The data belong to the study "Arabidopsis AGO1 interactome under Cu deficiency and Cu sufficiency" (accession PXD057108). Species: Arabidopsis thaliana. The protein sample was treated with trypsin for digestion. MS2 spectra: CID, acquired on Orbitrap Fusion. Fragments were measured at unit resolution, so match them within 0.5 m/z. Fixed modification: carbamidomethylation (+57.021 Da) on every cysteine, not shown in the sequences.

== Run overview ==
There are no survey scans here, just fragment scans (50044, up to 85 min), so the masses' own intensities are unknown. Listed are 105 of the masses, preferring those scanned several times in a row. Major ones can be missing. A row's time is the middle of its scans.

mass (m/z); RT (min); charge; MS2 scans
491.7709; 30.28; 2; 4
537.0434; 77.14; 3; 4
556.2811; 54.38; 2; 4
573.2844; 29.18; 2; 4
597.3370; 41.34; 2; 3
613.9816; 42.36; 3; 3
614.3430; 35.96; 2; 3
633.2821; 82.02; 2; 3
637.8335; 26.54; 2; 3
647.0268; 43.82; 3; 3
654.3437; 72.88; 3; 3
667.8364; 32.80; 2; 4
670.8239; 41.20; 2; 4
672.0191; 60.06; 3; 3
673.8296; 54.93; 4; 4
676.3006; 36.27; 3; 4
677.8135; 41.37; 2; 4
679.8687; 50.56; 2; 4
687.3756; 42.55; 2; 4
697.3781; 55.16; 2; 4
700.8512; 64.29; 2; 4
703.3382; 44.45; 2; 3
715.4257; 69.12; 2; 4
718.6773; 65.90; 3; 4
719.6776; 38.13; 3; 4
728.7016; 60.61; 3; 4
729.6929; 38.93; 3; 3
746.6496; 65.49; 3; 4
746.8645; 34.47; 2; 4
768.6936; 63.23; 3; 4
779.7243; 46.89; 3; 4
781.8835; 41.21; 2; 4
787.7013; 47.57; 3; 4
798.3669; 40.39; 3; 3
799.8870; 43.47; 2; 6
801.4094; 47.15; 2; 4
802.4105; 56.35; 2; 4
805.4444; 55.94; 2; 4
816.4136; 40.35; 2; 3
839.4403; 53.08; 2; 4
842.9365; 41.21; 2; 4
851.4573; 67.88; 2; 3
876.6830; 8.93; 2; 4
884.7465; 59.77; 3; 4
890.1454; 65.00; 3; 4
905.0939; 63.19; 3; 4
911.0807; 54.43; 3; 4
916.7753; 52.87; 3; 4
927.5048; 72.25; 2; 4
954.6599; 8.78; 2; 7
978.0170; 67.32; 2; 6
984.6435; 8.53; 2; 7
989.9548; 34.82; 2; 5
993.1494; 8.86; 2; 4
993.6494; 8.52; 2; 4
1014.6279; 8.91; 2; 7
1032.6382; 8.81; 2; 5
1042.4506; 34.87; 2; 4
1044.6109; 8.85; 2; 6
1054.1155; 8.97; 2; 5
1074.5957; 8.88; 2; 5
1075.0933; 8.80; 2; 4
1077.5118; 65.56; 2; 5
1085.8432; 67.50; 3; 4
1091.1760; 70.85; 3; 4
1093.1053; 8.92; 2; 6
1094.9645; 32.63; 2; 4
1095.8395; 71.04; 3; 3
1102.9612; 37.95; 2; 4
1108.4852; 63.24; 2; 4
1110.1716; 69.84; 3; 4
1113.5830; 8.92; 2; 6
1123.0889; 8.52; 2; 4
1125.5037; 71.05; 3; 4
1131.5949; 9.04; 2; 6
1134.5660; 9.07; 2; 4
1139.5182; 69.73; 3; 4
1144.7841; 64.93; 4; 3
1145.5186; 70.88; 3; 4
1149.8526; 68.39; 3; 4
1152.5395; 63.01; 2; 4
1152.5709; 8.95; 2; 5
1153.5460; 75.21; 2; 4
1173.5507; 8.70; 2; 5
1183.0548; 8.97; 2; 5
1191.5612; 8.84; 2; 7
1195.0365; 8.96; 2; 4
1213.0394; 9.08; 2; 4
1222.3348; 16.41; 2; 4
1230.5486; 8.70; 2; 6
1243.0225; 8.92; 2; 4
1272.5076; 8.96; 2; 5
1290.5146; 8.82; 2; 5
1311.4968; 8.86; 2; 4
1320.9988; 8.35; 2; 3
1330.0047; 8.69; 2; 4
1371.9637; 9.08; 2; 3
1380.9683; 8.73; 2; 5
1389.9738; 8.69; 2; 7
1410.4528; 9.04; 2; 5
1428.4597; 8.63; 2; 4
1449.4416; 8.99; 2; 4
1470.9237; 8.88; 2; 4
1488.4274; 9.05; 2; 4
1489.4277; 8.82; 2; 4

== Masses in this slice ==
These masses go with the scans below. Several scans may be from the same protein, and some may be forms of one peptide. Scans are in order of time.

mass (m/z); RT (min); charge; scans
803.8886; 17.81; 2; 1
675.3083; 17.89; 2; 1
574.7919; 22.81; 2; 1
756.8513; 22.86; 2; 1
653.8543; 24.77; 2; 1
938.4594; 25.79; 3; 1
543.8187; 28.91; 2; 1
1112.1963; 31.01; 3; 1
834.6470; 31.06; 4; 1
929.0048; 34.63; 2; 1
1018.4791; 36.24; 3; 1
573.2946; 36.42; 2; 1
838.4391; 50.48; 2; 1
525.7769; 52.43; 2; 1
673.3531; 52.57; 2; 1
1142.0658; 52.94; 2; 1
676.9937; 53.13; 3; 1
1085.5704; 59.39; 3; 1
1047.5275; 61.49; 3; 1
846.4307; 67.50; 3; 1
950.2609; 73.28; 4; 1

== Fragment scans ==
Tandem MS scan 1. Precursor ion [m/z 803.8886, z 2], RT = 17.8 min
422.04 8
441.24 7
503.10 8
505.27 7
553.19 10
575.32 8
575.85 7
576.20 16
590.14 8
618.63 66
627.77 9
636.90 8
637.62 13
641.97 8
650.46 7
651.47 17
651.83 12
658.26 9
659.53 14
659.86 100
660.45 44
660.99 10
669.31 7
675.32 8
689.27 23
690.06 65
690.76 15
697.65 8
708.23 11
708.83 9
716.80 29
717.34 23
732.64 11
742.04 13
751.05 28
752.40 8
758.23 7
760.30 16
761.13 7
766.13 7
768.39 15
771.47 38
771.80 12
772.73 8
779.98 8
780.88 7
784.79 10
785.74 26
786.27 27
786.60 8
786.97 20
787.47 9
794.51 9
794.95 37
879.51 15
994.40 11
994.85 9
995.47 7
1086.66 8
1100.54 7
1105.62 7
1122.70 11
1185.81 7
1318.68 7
Fragment annotation: 422.04: y4 | 659.86: y12++ | 716.80: y13++ | 760.30: y14++ | 794.95: precursor-H2O++ | 879.51: y8 | 994.40: y9 | 1105.62: y10-NH3 | 1122.70: y10 | 1318.68: y12
First choice: SSNPVQDKNSQSTSK, 99%
From: Protein TIME FOR COFFEE (TIC, Q94KE2)

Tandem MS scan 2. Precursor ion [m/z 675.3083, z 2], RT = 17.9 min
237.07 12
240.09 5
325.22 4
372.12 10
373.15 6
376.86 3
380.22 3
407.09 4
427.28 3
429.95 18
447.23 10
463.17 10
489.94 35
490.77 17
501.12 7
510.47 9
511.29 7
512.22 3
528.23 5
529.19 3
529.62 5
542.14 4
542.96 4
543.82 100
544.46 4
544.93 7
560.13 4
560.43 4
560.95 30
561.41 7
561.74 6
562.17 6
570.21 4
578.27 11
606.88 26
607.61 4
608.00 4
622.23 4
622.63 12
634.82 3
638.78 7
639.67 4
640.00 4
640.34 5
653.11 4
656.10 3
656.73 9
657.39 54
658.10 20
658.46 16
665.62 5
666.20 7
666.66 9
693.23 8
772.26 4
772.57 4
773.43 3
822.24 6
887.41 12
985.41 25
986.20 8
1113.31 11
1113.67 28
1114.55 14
Fragment annotation: 237.07: b2 | 463.17: y4 | 510.47: b4-H2O | 528.23: b4 | 578.27: y5 | 606.88: y10++ | 640.34: b5-NH3 | 657.39: b5 | 666.66: precursor-H2O++ | 693.23: y6 | 772.26: b6 | 822.24: y7 | 887.41: b7 | 985.41: y8 | 1113.67: y9 | 1114.55: y9 isotope
First choice: HVKYEDDNSSR, 99%
From: Protein TIME FOR COFFEE (TIC, Q94KE2)

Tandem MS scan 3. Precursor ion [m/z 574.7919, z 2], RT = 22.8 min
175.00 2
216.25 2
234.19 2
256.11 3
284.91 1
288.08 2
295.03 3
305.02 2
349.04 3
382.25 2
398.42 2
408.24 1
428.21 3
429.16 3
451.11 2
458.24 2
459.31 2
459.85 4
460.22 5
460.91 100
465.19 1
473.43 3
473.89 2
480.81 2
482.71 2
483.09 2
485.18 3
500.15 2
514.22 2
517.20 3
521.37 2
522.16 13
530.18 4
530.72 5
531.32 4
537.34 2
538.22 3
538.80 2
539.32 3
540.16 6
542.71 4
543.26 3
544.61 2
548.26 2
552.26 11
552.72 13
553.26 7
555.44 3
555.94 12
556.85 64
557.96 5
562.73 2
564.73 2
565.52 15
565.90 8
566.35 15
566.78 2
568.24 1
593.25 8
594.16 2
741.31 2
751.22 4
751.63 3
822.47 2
Fragment annotation: 256.11: b3 | 485.18: b6 | 522.16: y4 | 538.22: b7-H2O | 565.52: precursor-H2O++ | 593.25: y5 | 594.16: y5 isotope | 751.22: y7
First choice: AIAAASAANNM(ox)K, 99%
From: Protein TIME FOR COFFEE (TIC, Q94KE2)

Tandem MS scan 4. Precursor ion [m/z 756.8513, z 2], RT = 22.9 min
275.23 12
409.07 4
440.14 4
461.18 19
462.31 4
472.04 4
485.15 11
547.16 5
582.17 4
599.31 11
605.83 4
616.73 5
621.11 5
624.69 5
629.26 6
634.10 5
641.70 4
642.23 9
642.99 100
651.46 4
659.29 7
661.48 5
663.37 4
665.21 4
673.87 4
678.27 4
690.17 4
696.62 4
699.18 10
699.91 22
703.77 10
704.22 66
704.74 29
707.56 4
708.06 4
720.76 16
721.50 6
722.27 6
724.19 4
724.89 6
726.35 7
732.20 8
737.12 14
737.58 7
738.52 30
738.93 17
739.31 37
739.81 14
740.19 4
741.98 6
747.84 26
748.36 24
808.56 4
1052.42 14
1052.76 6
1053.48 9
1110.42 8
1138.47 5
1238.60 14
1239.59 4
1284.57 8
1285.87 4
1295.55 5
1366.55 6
Fragment annotation: 275.23: y3 | 461.18: y5 | 472.04: b5-H2O | 547.16: b6 | 599.31: y12++ | 642.99: y13++ | 663.37: y7 | 747.84: precursor-H2O++ | 1052.42: b10 | 1110.42: y11 | 1238.60: b12 | 1239.59: b12 isotope | 1284.57: y13 | 1295.55: b13 | 1366.55: b14
First choice: VESSSGFRSDGEGAK, 99%
From: Protein TIME FOR COFFEE (TIC, Q94KE2)

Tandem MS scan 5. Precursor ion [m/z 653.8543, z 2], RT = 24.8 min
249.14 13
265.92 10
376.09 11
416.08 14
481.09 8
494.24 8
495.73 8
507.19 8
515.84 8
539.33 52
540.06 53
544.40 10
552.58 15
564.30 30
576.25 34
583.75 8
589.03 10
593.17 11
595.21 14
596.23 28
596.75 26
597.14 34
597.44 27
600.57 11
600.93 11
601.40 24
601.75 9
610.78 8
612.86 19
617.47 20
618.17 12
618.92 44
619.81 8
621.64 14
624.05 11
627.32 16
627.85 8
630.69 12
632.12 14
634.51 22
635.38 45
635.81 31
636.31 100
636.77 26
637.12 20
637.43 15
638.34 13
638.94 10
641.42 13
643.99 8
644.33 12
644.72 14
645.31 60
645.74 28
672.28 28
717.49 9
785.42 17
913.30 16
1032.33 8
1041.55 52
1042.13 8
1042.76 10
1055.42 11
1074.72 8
Fragment annotation: 249.14: b2-NH3 | 265.92: b2 | 376.09: b3-H2O | 416.08: y3 | 494.24: a4 | 544.40: y4 | 618.17: b5-NH3 | 635.38: b5 | 644.72: precursor-H2O++ | 672.28: y5 | 785.42: y6 | 913.30: y7 | 1041.55: y8
First choice: HQQQLQQQLR, 99%
From: Transcription initiation factor TFIID subunit (At5g65540, Q8GXR1)

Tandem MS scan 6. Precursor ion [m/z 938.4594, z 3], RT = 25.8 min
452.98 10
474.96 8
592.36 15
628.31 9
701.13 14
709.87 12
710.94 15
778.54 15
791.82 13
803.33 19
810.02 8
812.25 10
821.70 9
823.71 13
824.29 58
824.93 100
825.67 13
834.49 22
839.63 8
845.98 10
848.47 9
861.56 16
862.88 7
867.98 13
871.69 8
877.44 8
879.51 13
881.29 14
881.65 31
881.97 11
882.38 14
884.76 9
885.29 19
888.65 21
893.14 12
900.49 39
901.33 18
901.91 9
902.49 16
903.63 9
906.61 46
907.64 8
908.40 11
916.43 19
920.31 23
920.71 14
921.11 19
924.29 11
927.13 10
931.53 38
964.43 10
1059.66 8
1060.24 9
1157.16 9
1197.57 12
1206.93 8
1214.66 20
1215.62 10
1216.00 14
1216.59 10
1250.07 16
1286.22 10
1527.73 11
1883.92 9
Fragment annotation: 628.31: b19+++ | 824.29: b9-NH3 | 834.49: y10 | 877.44: b18++ | 900.49: y28+++ | 931.53: y11 | 1059.66: y12 | 1060.24: b22-H2O++ | 1197.57: b13-NH3 or y25-H2O++ | 1206.93: y25++ | 1214.66: b13 | 1215.62: b13 isotope | 1250.07: y26++
First choice: GGQASTTTHSASQPSKNLQPASAASSAGGR at M+1, 90%
From: Protein TIME FOR COFFEE (TIC, Q94KE2)

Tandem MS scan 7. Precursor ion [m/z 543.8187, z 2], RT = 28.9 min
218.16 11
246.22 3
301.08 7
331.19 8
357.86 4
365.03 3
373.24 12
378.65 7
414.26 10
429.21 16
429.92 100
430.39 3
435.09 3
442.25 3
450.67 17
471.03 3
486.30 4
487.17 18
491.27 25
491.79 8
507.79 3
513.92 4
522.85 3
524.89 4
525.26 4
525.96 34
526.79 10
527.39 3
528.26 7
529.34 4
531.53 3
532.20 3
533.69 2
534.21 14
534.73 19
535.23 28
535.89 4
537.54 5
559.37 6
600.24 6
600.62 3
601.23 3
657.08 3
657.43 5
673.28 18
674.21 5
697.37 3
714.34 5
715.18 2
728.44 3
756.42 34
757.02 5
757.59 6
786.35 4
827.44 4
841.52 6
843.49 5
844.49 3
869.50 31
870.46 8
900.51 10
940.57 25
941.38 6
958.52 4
Fragment annotation: 218.16: y2 | 301.08: b3 | 331.19: y3 | 429.92: y4 | 487.17: b5 or y5 | 491.27: y10-H2O++ | 534.73: precursor-H2O++ | 657.43: b7 | 756.42: b8 | 786.35: y8 | 843.49: y9 | 844.49: y9 isotope | 869.50: b9 | 870.46: b9 isotope | 940.57: b10 | 941.38: b10 isotope
First choice: SRGGEIGVIAK, 99%
From: Plastidial pyruvate kinase 1, chloroplastic (PKP1, Q9LIK0)

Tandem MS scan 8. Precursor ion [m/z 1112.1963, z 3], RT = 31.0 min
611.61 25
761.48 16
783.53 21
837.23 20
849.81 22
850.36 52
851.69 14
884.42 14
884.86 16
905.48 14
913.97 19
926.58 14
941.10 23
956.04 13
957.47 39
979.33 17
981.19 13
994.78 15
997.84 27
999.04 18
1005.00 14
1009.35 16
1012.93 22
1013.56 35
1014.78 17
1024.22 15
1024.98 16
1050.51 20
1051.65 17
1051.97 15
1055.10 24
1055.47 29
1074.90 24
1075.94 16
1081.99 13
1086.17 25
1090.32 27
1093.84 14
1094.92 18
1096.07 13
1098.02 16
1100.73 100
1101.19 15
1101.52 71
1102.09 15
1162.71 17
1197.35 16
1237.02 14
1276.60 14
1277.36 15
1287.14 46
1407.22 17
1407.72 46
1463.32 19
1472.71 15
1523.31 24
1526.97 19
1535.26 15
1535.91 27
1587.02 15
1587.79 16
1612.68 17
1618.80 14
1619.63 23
Fragment annotation: 761.48: y16++ | 913.97: y19++ | 957.47: y20++ | 1276.60: b11-NH3 or y14-NH3 | 1407.22: y28++ or b27-H2O++ | 1407.72: y15 | 1535.26: y30++ | 1618.80: y17
First choice: QHQQQLTGQMLQSHAPNNQNGSASTGSSAAQK, 90%
From: Protein TIME FOR COFFEE (TIC, Q94KE2)

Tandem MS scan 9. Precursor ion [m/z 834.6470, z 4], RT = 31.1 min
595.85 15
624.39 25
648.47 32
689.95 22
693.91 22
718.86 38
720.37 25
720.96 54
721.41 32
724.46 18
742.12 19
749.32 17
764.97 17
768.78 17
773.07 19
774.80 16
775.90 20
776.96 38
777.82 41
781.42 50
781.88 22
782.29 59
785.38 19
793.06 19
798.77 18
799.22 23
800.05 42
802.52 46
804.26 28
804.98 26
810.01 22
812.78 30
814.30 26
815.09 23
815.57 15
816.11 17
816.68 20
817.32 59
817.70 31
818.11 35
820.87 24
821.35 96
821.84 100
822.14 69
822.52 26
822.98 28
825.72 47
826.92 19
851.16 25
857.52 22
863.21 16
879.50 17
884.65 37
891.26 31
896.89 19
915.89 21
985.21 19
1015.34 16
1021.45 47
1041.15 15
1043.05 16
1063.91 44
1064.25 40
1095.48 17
Fragment annotation: 648.47: y7 | 749.32: y8 | 810.01: y17++ | 1021.45: y21++ or b18++
First choice: QHQQQLTGQMLQSHAPNNQNGSASTGSSAAQK at M+1, 50%
From: Protein TIME FOR COFFEE (TIC, Q94KE2), if the peptide is right

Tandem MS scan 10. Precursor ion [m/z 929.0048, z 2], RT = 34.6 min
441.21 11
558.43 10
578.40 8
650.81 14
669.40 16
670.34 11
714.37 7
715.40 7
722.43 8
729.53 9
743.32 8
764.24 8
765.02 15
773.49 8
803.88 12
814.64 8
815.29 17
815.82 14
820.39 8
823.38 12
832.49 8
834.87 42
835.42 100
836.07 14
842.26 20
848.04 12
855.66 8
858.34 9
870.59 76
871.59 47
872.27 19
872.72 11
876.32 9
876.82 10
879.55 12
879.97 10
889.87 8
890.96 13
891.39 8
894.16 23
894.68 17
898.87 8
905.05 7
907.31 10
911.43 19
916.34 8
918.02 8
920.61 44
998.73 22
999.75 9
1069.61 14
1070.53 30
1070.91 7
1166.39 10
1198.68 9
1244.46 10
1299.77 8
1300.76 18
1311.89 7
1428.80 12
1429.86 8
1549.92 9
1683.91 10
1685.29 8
Fragment annotation: 558.43: b5 | 773.49: y6 | 870.59: y7 | 871.59: y7 isotope | 879.55: y15++ | 998.73: y8 | 999.75: y8 isotope | 1069.61: y9 | 1198.68: y10 | 1299.77: y11 | 1428.80: y12 | 1429.86: y12 isotope | 1549.92: b14-H2O
First choice: VTEVETEAKPLLKEDR, 99%
From: Protein TIME FOR COFFEE (TIC, Q94KE2)

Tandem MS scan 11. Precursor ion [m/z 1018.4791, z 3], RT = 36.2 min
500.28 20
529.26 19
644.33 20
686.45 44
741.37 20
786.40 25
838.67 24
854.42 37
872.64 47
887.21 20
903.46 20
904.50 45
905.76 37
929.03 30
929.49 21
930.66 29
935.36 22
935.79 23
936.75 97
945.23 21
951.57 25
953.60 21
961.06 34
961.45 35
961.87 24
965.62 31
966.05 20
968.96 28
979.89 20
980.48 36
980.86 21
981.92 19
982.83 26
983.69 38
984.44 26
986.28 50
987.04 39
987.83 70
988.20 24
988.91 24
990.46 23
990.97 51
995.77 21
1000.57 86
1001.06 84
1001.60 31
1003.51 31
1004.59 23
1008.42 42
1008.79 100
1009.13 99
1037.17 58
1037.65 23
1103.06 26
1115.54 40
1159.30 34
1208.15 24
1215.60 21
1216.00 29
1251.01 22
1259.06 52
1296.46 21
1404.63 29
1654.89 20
Fragment annotation: 644.33: y11++ | 786.40: y6 | 872.64: y17++ | 887.21: y7 | 961.06: b21-H2O++ | 1008.79: y20++ | 1037.17: y21++ | 1115.54: y9 | 1159.30: y23++ | 1216.00: y24++ | 1259.06: y25++ | 1404.63: y28++
First choice: MNYGASLEDGKSGSIGGAATANNTPEEQRK, 90%
From: Protein TIME FOR COFFEE (TIC, Q94KE2)

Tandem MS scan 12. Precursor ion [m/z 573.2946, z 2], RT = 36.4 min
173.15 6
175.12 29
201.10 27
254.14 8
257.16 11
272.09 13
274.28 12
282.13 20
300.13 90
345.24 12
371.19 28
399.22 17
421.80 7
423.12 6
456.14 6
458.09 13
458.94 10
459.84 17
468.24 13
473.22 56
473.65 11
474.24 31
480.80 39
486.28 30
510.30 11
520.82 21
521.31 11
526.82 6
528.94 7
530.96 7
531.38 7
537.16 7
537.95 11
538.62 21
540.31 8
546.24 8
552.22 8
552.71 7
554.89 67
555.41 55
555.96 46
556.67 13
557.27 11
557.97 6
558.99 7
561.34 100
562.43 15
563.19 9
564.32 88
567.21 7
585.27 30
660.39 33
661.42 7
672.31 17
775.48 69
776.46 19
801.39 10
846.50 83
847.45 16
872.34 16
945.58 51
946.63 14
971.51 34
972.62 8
Fragment annotation: 173.15: a2 | 175.12: y1 | 201.10: b2 | 257.16: y2-NH3 | 272.09: a3 | 274.28: y2 | 282.13: b3-H2O | 300.13: b3 | 345.24: y3 | 371.19: b4 | 468.24: b5-H2O | 473.22: y9++ | 486.28: b5 | 528.94: y10-H2O++ | 537.95: y10++ | 557.27: a6 | 561.34: y5 | 562.43: y5 isotope | 564.32: precursor-H2O++ | 567.21: b6-H2O | 585.27: b6 | 660.39: y6 | 661.42: y6 isotope | 672.31: b7 | 775.48: y7 | 776.46: y7 isotope | 801.39: b8 | 846.50: y8 | 847.45: y8 isotope | 872.34: b9 | 945.58: y9 | 946.63: y9 isotope | 971.51: b10 | 972.62: b10 isotope
First choice: AEVADVSEAVR, 99%
From: Plastidial pyruvate kinase 1, chloroplastic (PKP1, Q9LIK0)

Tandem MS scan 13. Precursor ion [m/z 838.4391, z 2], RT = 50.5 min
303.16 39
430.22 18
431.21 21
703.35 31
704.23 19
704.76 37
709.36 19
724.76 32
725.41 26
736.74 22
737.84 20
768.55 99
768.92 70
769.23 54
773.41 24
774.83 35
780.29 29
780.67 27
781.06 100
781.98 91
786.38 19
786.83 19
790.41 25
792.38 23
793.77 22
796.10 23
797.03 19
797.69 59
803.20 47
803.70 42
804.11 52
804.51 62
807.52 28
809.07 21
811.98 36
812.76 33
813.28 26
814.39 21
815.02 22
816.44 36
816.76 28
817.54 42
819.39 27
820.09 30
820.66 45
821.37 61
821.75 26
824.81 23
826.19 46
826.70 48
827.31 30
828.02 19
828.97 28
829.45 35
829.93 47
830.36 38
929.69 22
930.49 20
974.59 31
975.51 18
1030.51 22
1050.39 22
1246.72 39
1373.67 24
Fragment annotation: 303.16: y2 or a3 | 430.22: b4 | 703.35: y6 | 803.20: y14++ | 816.44: y7 | 829.45: precursor-H2O++ | 929.69: y8 | 1030.51: y9 or b10 | 1246.72: y11 | 1373.67: b13
First choice: AMKVDTTILGLDDQR, 90%
From: Glucose-1-phosphate adenylyltransferase small subunit, chloroplastic (APS1, P55228)

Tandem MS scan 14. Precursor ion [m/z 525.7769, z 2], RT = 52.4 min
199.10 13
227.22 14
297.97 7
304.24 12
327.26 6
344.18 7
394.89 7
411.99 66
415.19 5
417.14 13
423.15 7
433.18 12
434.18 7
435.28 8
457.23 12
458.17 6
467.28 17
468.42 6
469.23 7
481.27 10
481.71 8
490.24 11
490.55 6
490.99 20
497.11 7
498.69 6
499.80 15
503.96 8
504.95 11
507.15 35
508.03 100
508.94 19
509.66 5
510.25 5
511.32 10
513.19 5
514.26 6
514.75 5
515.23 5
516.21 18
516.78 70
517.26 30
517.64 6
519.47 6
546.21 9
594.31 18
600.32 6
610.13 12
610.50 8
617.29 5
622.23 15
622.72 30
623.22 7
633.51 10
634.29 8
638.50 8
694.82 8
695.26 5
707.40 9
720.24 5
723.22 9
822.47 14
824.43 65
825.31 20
Fragment annotation: 304.24: y2 | 411.99: y6++ | 417.14: y3 | 516.78: precursor-H2O++ | 546.21: y4 | 822.47: y6
First choice: DLYLELER, 50%
From: Kinesin-like protein KIN-5B (KIN5B, Q0WQJ7), if the peptide is right

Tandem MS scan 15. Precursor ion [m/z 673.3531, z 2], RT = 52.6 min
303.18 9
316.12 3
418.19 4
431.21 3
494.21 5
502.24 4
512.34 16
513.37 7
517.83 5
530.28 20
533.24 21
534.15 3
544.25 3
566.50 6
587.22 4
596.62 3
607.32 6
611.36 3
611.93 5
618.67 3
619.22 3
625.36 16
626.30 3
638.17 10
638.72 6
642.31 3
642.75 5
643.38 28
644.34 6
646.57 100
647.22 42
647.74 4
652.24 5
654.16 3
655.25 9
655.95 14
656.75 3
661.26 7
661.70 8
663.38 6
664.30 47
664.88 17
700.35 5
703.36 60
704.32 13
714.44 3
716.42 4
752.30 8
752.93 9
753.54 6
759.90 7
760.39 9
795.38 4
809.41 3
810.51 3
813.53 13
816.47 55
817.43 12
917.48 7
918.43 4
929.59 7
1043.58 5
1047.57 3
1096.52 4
Relative to scan 13, this peptide measures about 330.17 Da lighter. Shared peaks include scan 13's y6, y7 and y8. Shifted by that mass: that scan's b13 to 1043.58 (b10 here).
Fragment annotation: 303.18: y2 | 316.12: b3 | 418.19: y3 | 502.24: a5 | 512.34: b5-H2O | 513.37: b5-H2O isotope | 530.28: b5 | 533.24: y4 | 534.15: y4 isotope | 625.36: b6-H2O | 626.30: b6-H2O isotope | 643.38: b6 | 644.34: b6 isotope | 646.57: y5 | 664.30: precursor-H2O++ | 700.35: b7 | 703.36: y6 | 704.32: y6 isotope | 813.53: b8 | 816.47: y7 | 817.43: y7 isotope | 929.59: y8 | 1043.58: b10
First choice: VDTTILGLDDQR, 99%
From: Glucose-1-phosphate adenylyltransferase small subunit, chloroplastic (APS1, P55228)

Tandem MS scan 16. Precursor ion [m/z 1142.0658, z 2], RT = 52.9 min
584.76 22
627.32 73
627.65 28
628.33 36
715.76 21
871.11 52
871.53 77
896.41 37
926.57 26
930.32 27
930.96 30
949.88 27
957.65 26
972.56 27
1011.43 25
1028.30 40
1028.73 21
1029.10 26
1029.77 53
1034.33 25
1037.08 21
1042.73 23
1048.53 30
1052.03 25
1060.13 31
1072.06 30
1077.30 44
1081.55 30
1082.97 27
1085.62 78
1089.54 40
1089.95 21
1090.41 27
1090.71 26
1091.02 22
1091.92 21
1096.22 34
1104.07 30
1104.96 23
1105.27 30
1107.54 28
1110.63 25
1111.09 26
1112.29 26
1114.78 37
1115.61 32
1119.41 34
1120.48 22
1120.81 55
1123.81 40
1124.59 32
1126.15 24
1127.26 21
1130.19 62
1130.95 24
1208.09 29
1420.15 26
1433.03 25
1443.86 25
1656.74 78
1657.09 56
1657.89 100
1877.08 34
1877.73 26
Fragment annotation: 627.32: y5 | 871.11: y15++ | 972.56: y8 | 1085.62: y19++ | 1110.63: y9-H2O | 1656.74: b15 | 1877.08: b17
First choice: IINSDNVQEAARETDGYFIK, 90%
From: Glucose-1-phosphate adenylyltransferase small subunit, chloroplastic (APS1, P55228)

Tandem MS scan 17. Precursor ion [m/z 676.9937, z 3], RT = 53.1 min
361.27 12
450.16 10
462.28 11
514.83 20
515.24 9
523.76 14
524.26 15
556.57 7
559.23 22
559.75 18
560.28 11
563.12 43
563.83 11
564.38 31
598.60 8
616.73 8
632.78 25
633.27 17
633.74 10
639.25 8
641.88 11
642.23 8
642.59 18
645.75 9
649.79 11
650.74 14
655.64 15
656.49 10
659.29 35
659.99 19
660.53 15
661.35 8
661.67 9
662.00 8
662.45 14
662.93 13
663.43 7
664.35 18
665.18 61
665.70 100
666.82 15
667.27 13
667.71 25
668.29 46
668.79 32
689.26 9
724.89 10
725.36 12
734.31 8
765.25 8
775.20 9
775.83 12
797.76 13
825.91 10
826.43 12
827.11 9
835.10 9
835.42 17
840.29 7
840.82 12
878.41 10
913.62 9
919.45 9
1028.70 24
Fragment annotation: 361.27: y3 | 450.16: b7++ | 462.28: y4 | 523.76: b8++ | 559.23: b9++ | 563.12: y5 | 632.78: b10++ | 662.00: y12-H2O++ | 664.35: y6 | 689.26: b5 | 734.31: b12++ | 765.25: y7 | 835.10: b14++ | 878.41: b15++
First choice: CRPDCPIFAFTTTTSVR, 99%
From: Plastidial pyruvate kinase 1, chloroplastic (PKP1, Q9LIK0)

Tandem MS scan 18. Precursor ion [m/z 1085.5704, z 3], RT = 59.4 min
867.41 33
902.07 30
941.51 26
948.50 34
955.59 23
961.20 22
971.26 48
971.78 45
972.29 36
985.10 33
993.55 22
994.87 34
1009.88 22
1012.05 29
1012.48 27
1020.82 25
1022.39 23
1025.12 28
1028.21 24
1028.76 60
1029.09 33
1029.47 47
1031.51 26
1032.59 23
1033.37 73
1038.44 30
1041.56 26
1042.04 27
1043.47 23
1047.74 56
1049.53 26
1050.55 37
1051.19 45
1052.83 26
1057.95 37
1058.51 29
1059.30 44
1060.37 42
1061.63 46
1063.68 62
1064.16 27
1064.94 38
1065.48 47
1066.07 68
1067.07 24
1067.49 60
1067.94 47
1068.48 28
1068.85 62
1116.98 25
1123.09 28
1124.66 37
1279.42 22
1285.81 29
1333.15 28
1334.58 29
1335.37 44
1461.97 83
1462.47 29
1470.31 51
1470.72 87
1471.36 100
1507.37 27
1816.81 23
Fragment annotation: 955.59: y10-H2O | 993.55: b10-H2O | 1043.47: y11-NH3 | 1065.48: y22++ | 1124.66: b11 | 1334.58: b27++ | 1470.72: b30++
First choice: VSSPISNPQTLPQSSITLAANSSSSNVSAIAPK at M+1, 55%
From: Protein TIME FOR COFFEE (TIC, Q94KE2), if the peptide is right

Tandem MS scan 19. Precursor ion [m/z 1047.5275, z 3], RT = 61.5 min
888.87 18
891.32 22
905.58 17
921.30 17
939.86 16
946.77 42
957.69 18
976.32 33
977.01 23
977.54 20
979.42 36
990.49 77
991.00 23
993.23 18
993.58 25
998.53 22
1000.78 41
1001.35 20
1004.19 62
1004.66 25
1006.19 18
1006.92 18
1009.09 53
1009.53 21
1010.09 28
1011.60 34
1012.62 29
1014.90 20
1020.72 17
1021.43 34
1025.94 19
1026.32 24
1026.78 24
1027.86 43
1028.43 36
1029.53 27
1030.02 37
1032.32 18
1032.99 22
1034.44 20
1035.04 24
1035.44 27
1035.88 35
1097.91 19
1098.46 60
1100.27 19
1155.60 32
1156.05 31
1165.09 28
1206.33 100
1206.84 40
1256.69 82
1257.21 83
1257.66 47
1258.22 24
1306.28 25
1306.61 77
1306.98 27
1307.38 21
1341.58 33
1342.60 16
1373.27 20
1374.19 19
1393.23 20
Fragment annotation: 1004.19: y18++ | 1098.46: y20++ | 1155.60: y21++ | 1206.33: y22++ | 1256.69: y23++ | 1306.61: y24++ | 1341.58: y25++
First choice: SVVATAVTTDTSGIEVDTVTEAELKENGFR at M+1, 30%; or SVVATAVTTDTSGIEVDTVTEAELKEN(deam)GFR, 25%
The 1 Da shift has two readings: isotope or deamidation.
From: Plastidial pyruvate kinase 1, chloroplastic (PKP1, Q9LIK0), if the peptide is right

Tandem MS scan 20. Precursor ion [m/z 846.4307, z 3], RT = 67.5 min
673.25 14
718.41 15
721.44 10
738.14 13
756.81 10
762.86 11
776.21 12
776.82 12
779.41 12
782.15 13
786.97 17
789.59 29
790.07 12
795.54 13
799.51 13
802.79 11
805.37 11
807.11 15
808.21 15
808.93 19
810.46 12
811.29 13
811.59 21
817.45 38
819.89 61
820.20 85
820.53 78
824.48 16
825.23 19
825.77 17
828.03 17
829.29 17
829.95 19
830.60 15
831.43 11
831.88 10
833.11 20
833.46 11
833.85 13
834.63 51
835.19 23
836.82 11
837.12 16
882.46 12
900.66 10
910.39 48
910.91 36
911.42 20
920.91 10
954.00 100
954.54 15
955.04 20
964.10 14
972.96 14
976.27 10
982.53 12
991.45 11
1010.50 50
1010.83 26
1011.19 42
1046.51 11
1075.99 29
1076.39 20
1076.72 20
Fragment annotation: 718.41: b7 | 817.45: y15++ | 910.39: y17++ | 954.00: y18++ | 991.45: b10 | 1010.50: y19++ | 1075.99: b21++ or y20++
First choice: SDALMLSGESAMGQFPDKALTVLR, 90%
From: Plastidial pyruvate kinase 1, chloroplastic (PKP1, Q9LIK0)

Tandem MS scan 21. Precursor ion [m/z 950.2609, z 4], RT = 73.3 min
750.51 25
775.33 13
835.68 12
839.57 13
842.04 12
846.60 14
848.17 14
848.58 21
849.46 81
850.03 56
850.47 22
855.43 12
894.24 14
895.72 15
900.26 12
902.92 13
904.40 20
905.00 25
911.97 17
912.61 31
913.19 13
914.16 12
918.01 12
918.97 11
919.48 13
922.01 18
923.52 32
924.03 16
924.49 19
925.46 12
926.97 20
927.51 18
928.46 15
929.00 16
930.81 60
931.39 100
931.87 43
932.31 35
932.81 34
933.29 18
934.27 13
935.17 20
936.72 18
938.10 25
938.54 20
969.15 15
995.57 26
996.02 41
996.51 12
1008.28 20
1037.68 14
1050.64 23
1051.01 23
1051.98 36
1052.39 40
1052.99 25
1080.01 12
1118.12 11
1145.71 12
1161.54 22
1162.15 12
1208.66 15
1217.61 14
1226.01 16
Fragment annotation: 775.33: y7 | 835.68: b8 | 846.60: y8 | 848.17: b16++ | 931.39: y17++ | 969.15: b18++ | 995.57: y18++ | 1050.64: b19++ | 1052.39: y19++ | 1145.71: y11
First choice: ALNKPVIVASQLLESMIEYPTPTRAEVADVSEAVR at M+1, 90%
From: Plastidial pyruvate kinase 1, chloroplastic (PKP1, Q9LIK0)

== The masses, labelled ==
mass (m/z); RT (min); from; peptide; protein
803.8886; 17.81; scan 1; SSNPVQDKNSQSTSK; TIC
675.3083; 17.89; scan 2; HVKYEDDNSSR; TIC
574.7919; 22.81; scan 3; AIAAASAANNM(ox)K; TIC
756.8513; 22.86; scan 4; VESSSGFRSDGEGAK; TIC
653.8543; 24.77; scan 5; HQQQLQQQLR; Transcription initiation factor TFIID subunit (Q8GXR1)
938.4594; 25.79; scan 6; GGQASTTTHSASQPSKNLQPASAASSAGGR at M+1; TIC
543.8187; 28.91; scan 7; SRGGEIGVIAK; PKP1
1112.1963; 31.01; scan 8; QHQQQLTGQMLQSHAPNNQNGSASTGSSAAQK; TIC
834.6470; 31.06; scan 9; QHQQQLTGQMLQSHAPNNQNGSASTGSSAAQK at M+1 (only a guess); TIC, if the peptide is right
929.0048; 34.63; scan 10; VTEVETEAKPLLKEDR; TIC
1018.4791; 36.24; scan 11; MNYGASLEDGKSGSIGGAATANNTPEEQRK; TIC
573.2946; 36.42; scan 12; AEVADVSEAVR; PKP1
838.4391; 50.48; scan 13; AMKVDTTILGLDDQR; APS1
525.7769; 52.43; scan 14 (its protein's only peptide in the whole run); DLYLELER (uncertain); KIN5B, if the peptide is right (rests on one peptide)
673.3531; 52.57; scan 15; VDTTILGLDDQR; APS1
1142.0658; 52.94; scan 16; IINSDNVQEAARETDGYFIK; APS1
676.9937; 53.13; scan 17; CRPDCPIFAFTTTTSVR; PKP1
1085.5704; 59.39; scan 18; VSSPISNPQTLPQSSITLAANSSSSNVSAIAPK at M+1 (uncertain); TIC, if the peptide is right
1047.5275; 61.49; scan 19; SVVATAVTTDTSGIEVDTVTEAELKENGFR at M+1 (only a guess); PKP1, if the peptide is right
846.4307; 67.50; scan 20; SDALMLSGESAMGQFPDKALTVLR; PKP1
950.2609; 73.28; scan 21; ALNKPVIVASQLLESMIEYPTPTRAEVADVSEAVR at M+1; PKP1

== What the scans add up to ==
- Scans 1, 2, 3, 4, 6, 8, 10 and 11: 8 peptides of Protein TIME FOR COFFEE (TIC, Q94KE2). These scans cover residues 387-397, 465-479, 520-535, 715-729, 879-910, 1082-1111, 1378-1407 and 1498-1509 of its 1550 residues. Scans 9 and 18 may belong here too.
- Scans 7, 12, 17, 20 and 21: 5 peptides of Plastidial pyruvate kinase 1, chloroplastic (PKP1, Q9LIK0). These scans cover residues 334-344, 393-427, 430-453 and 521-537 of its 596 residues. Scan 19 may belong here too.
- Scans 13, 15 and 16: 3 peptides of Glucose-1-phosphate adenylyltransferase small subunit, chloroplastic (APS1, P55228). These scans cover residues 275-289 and 483-502 of its 520 residues.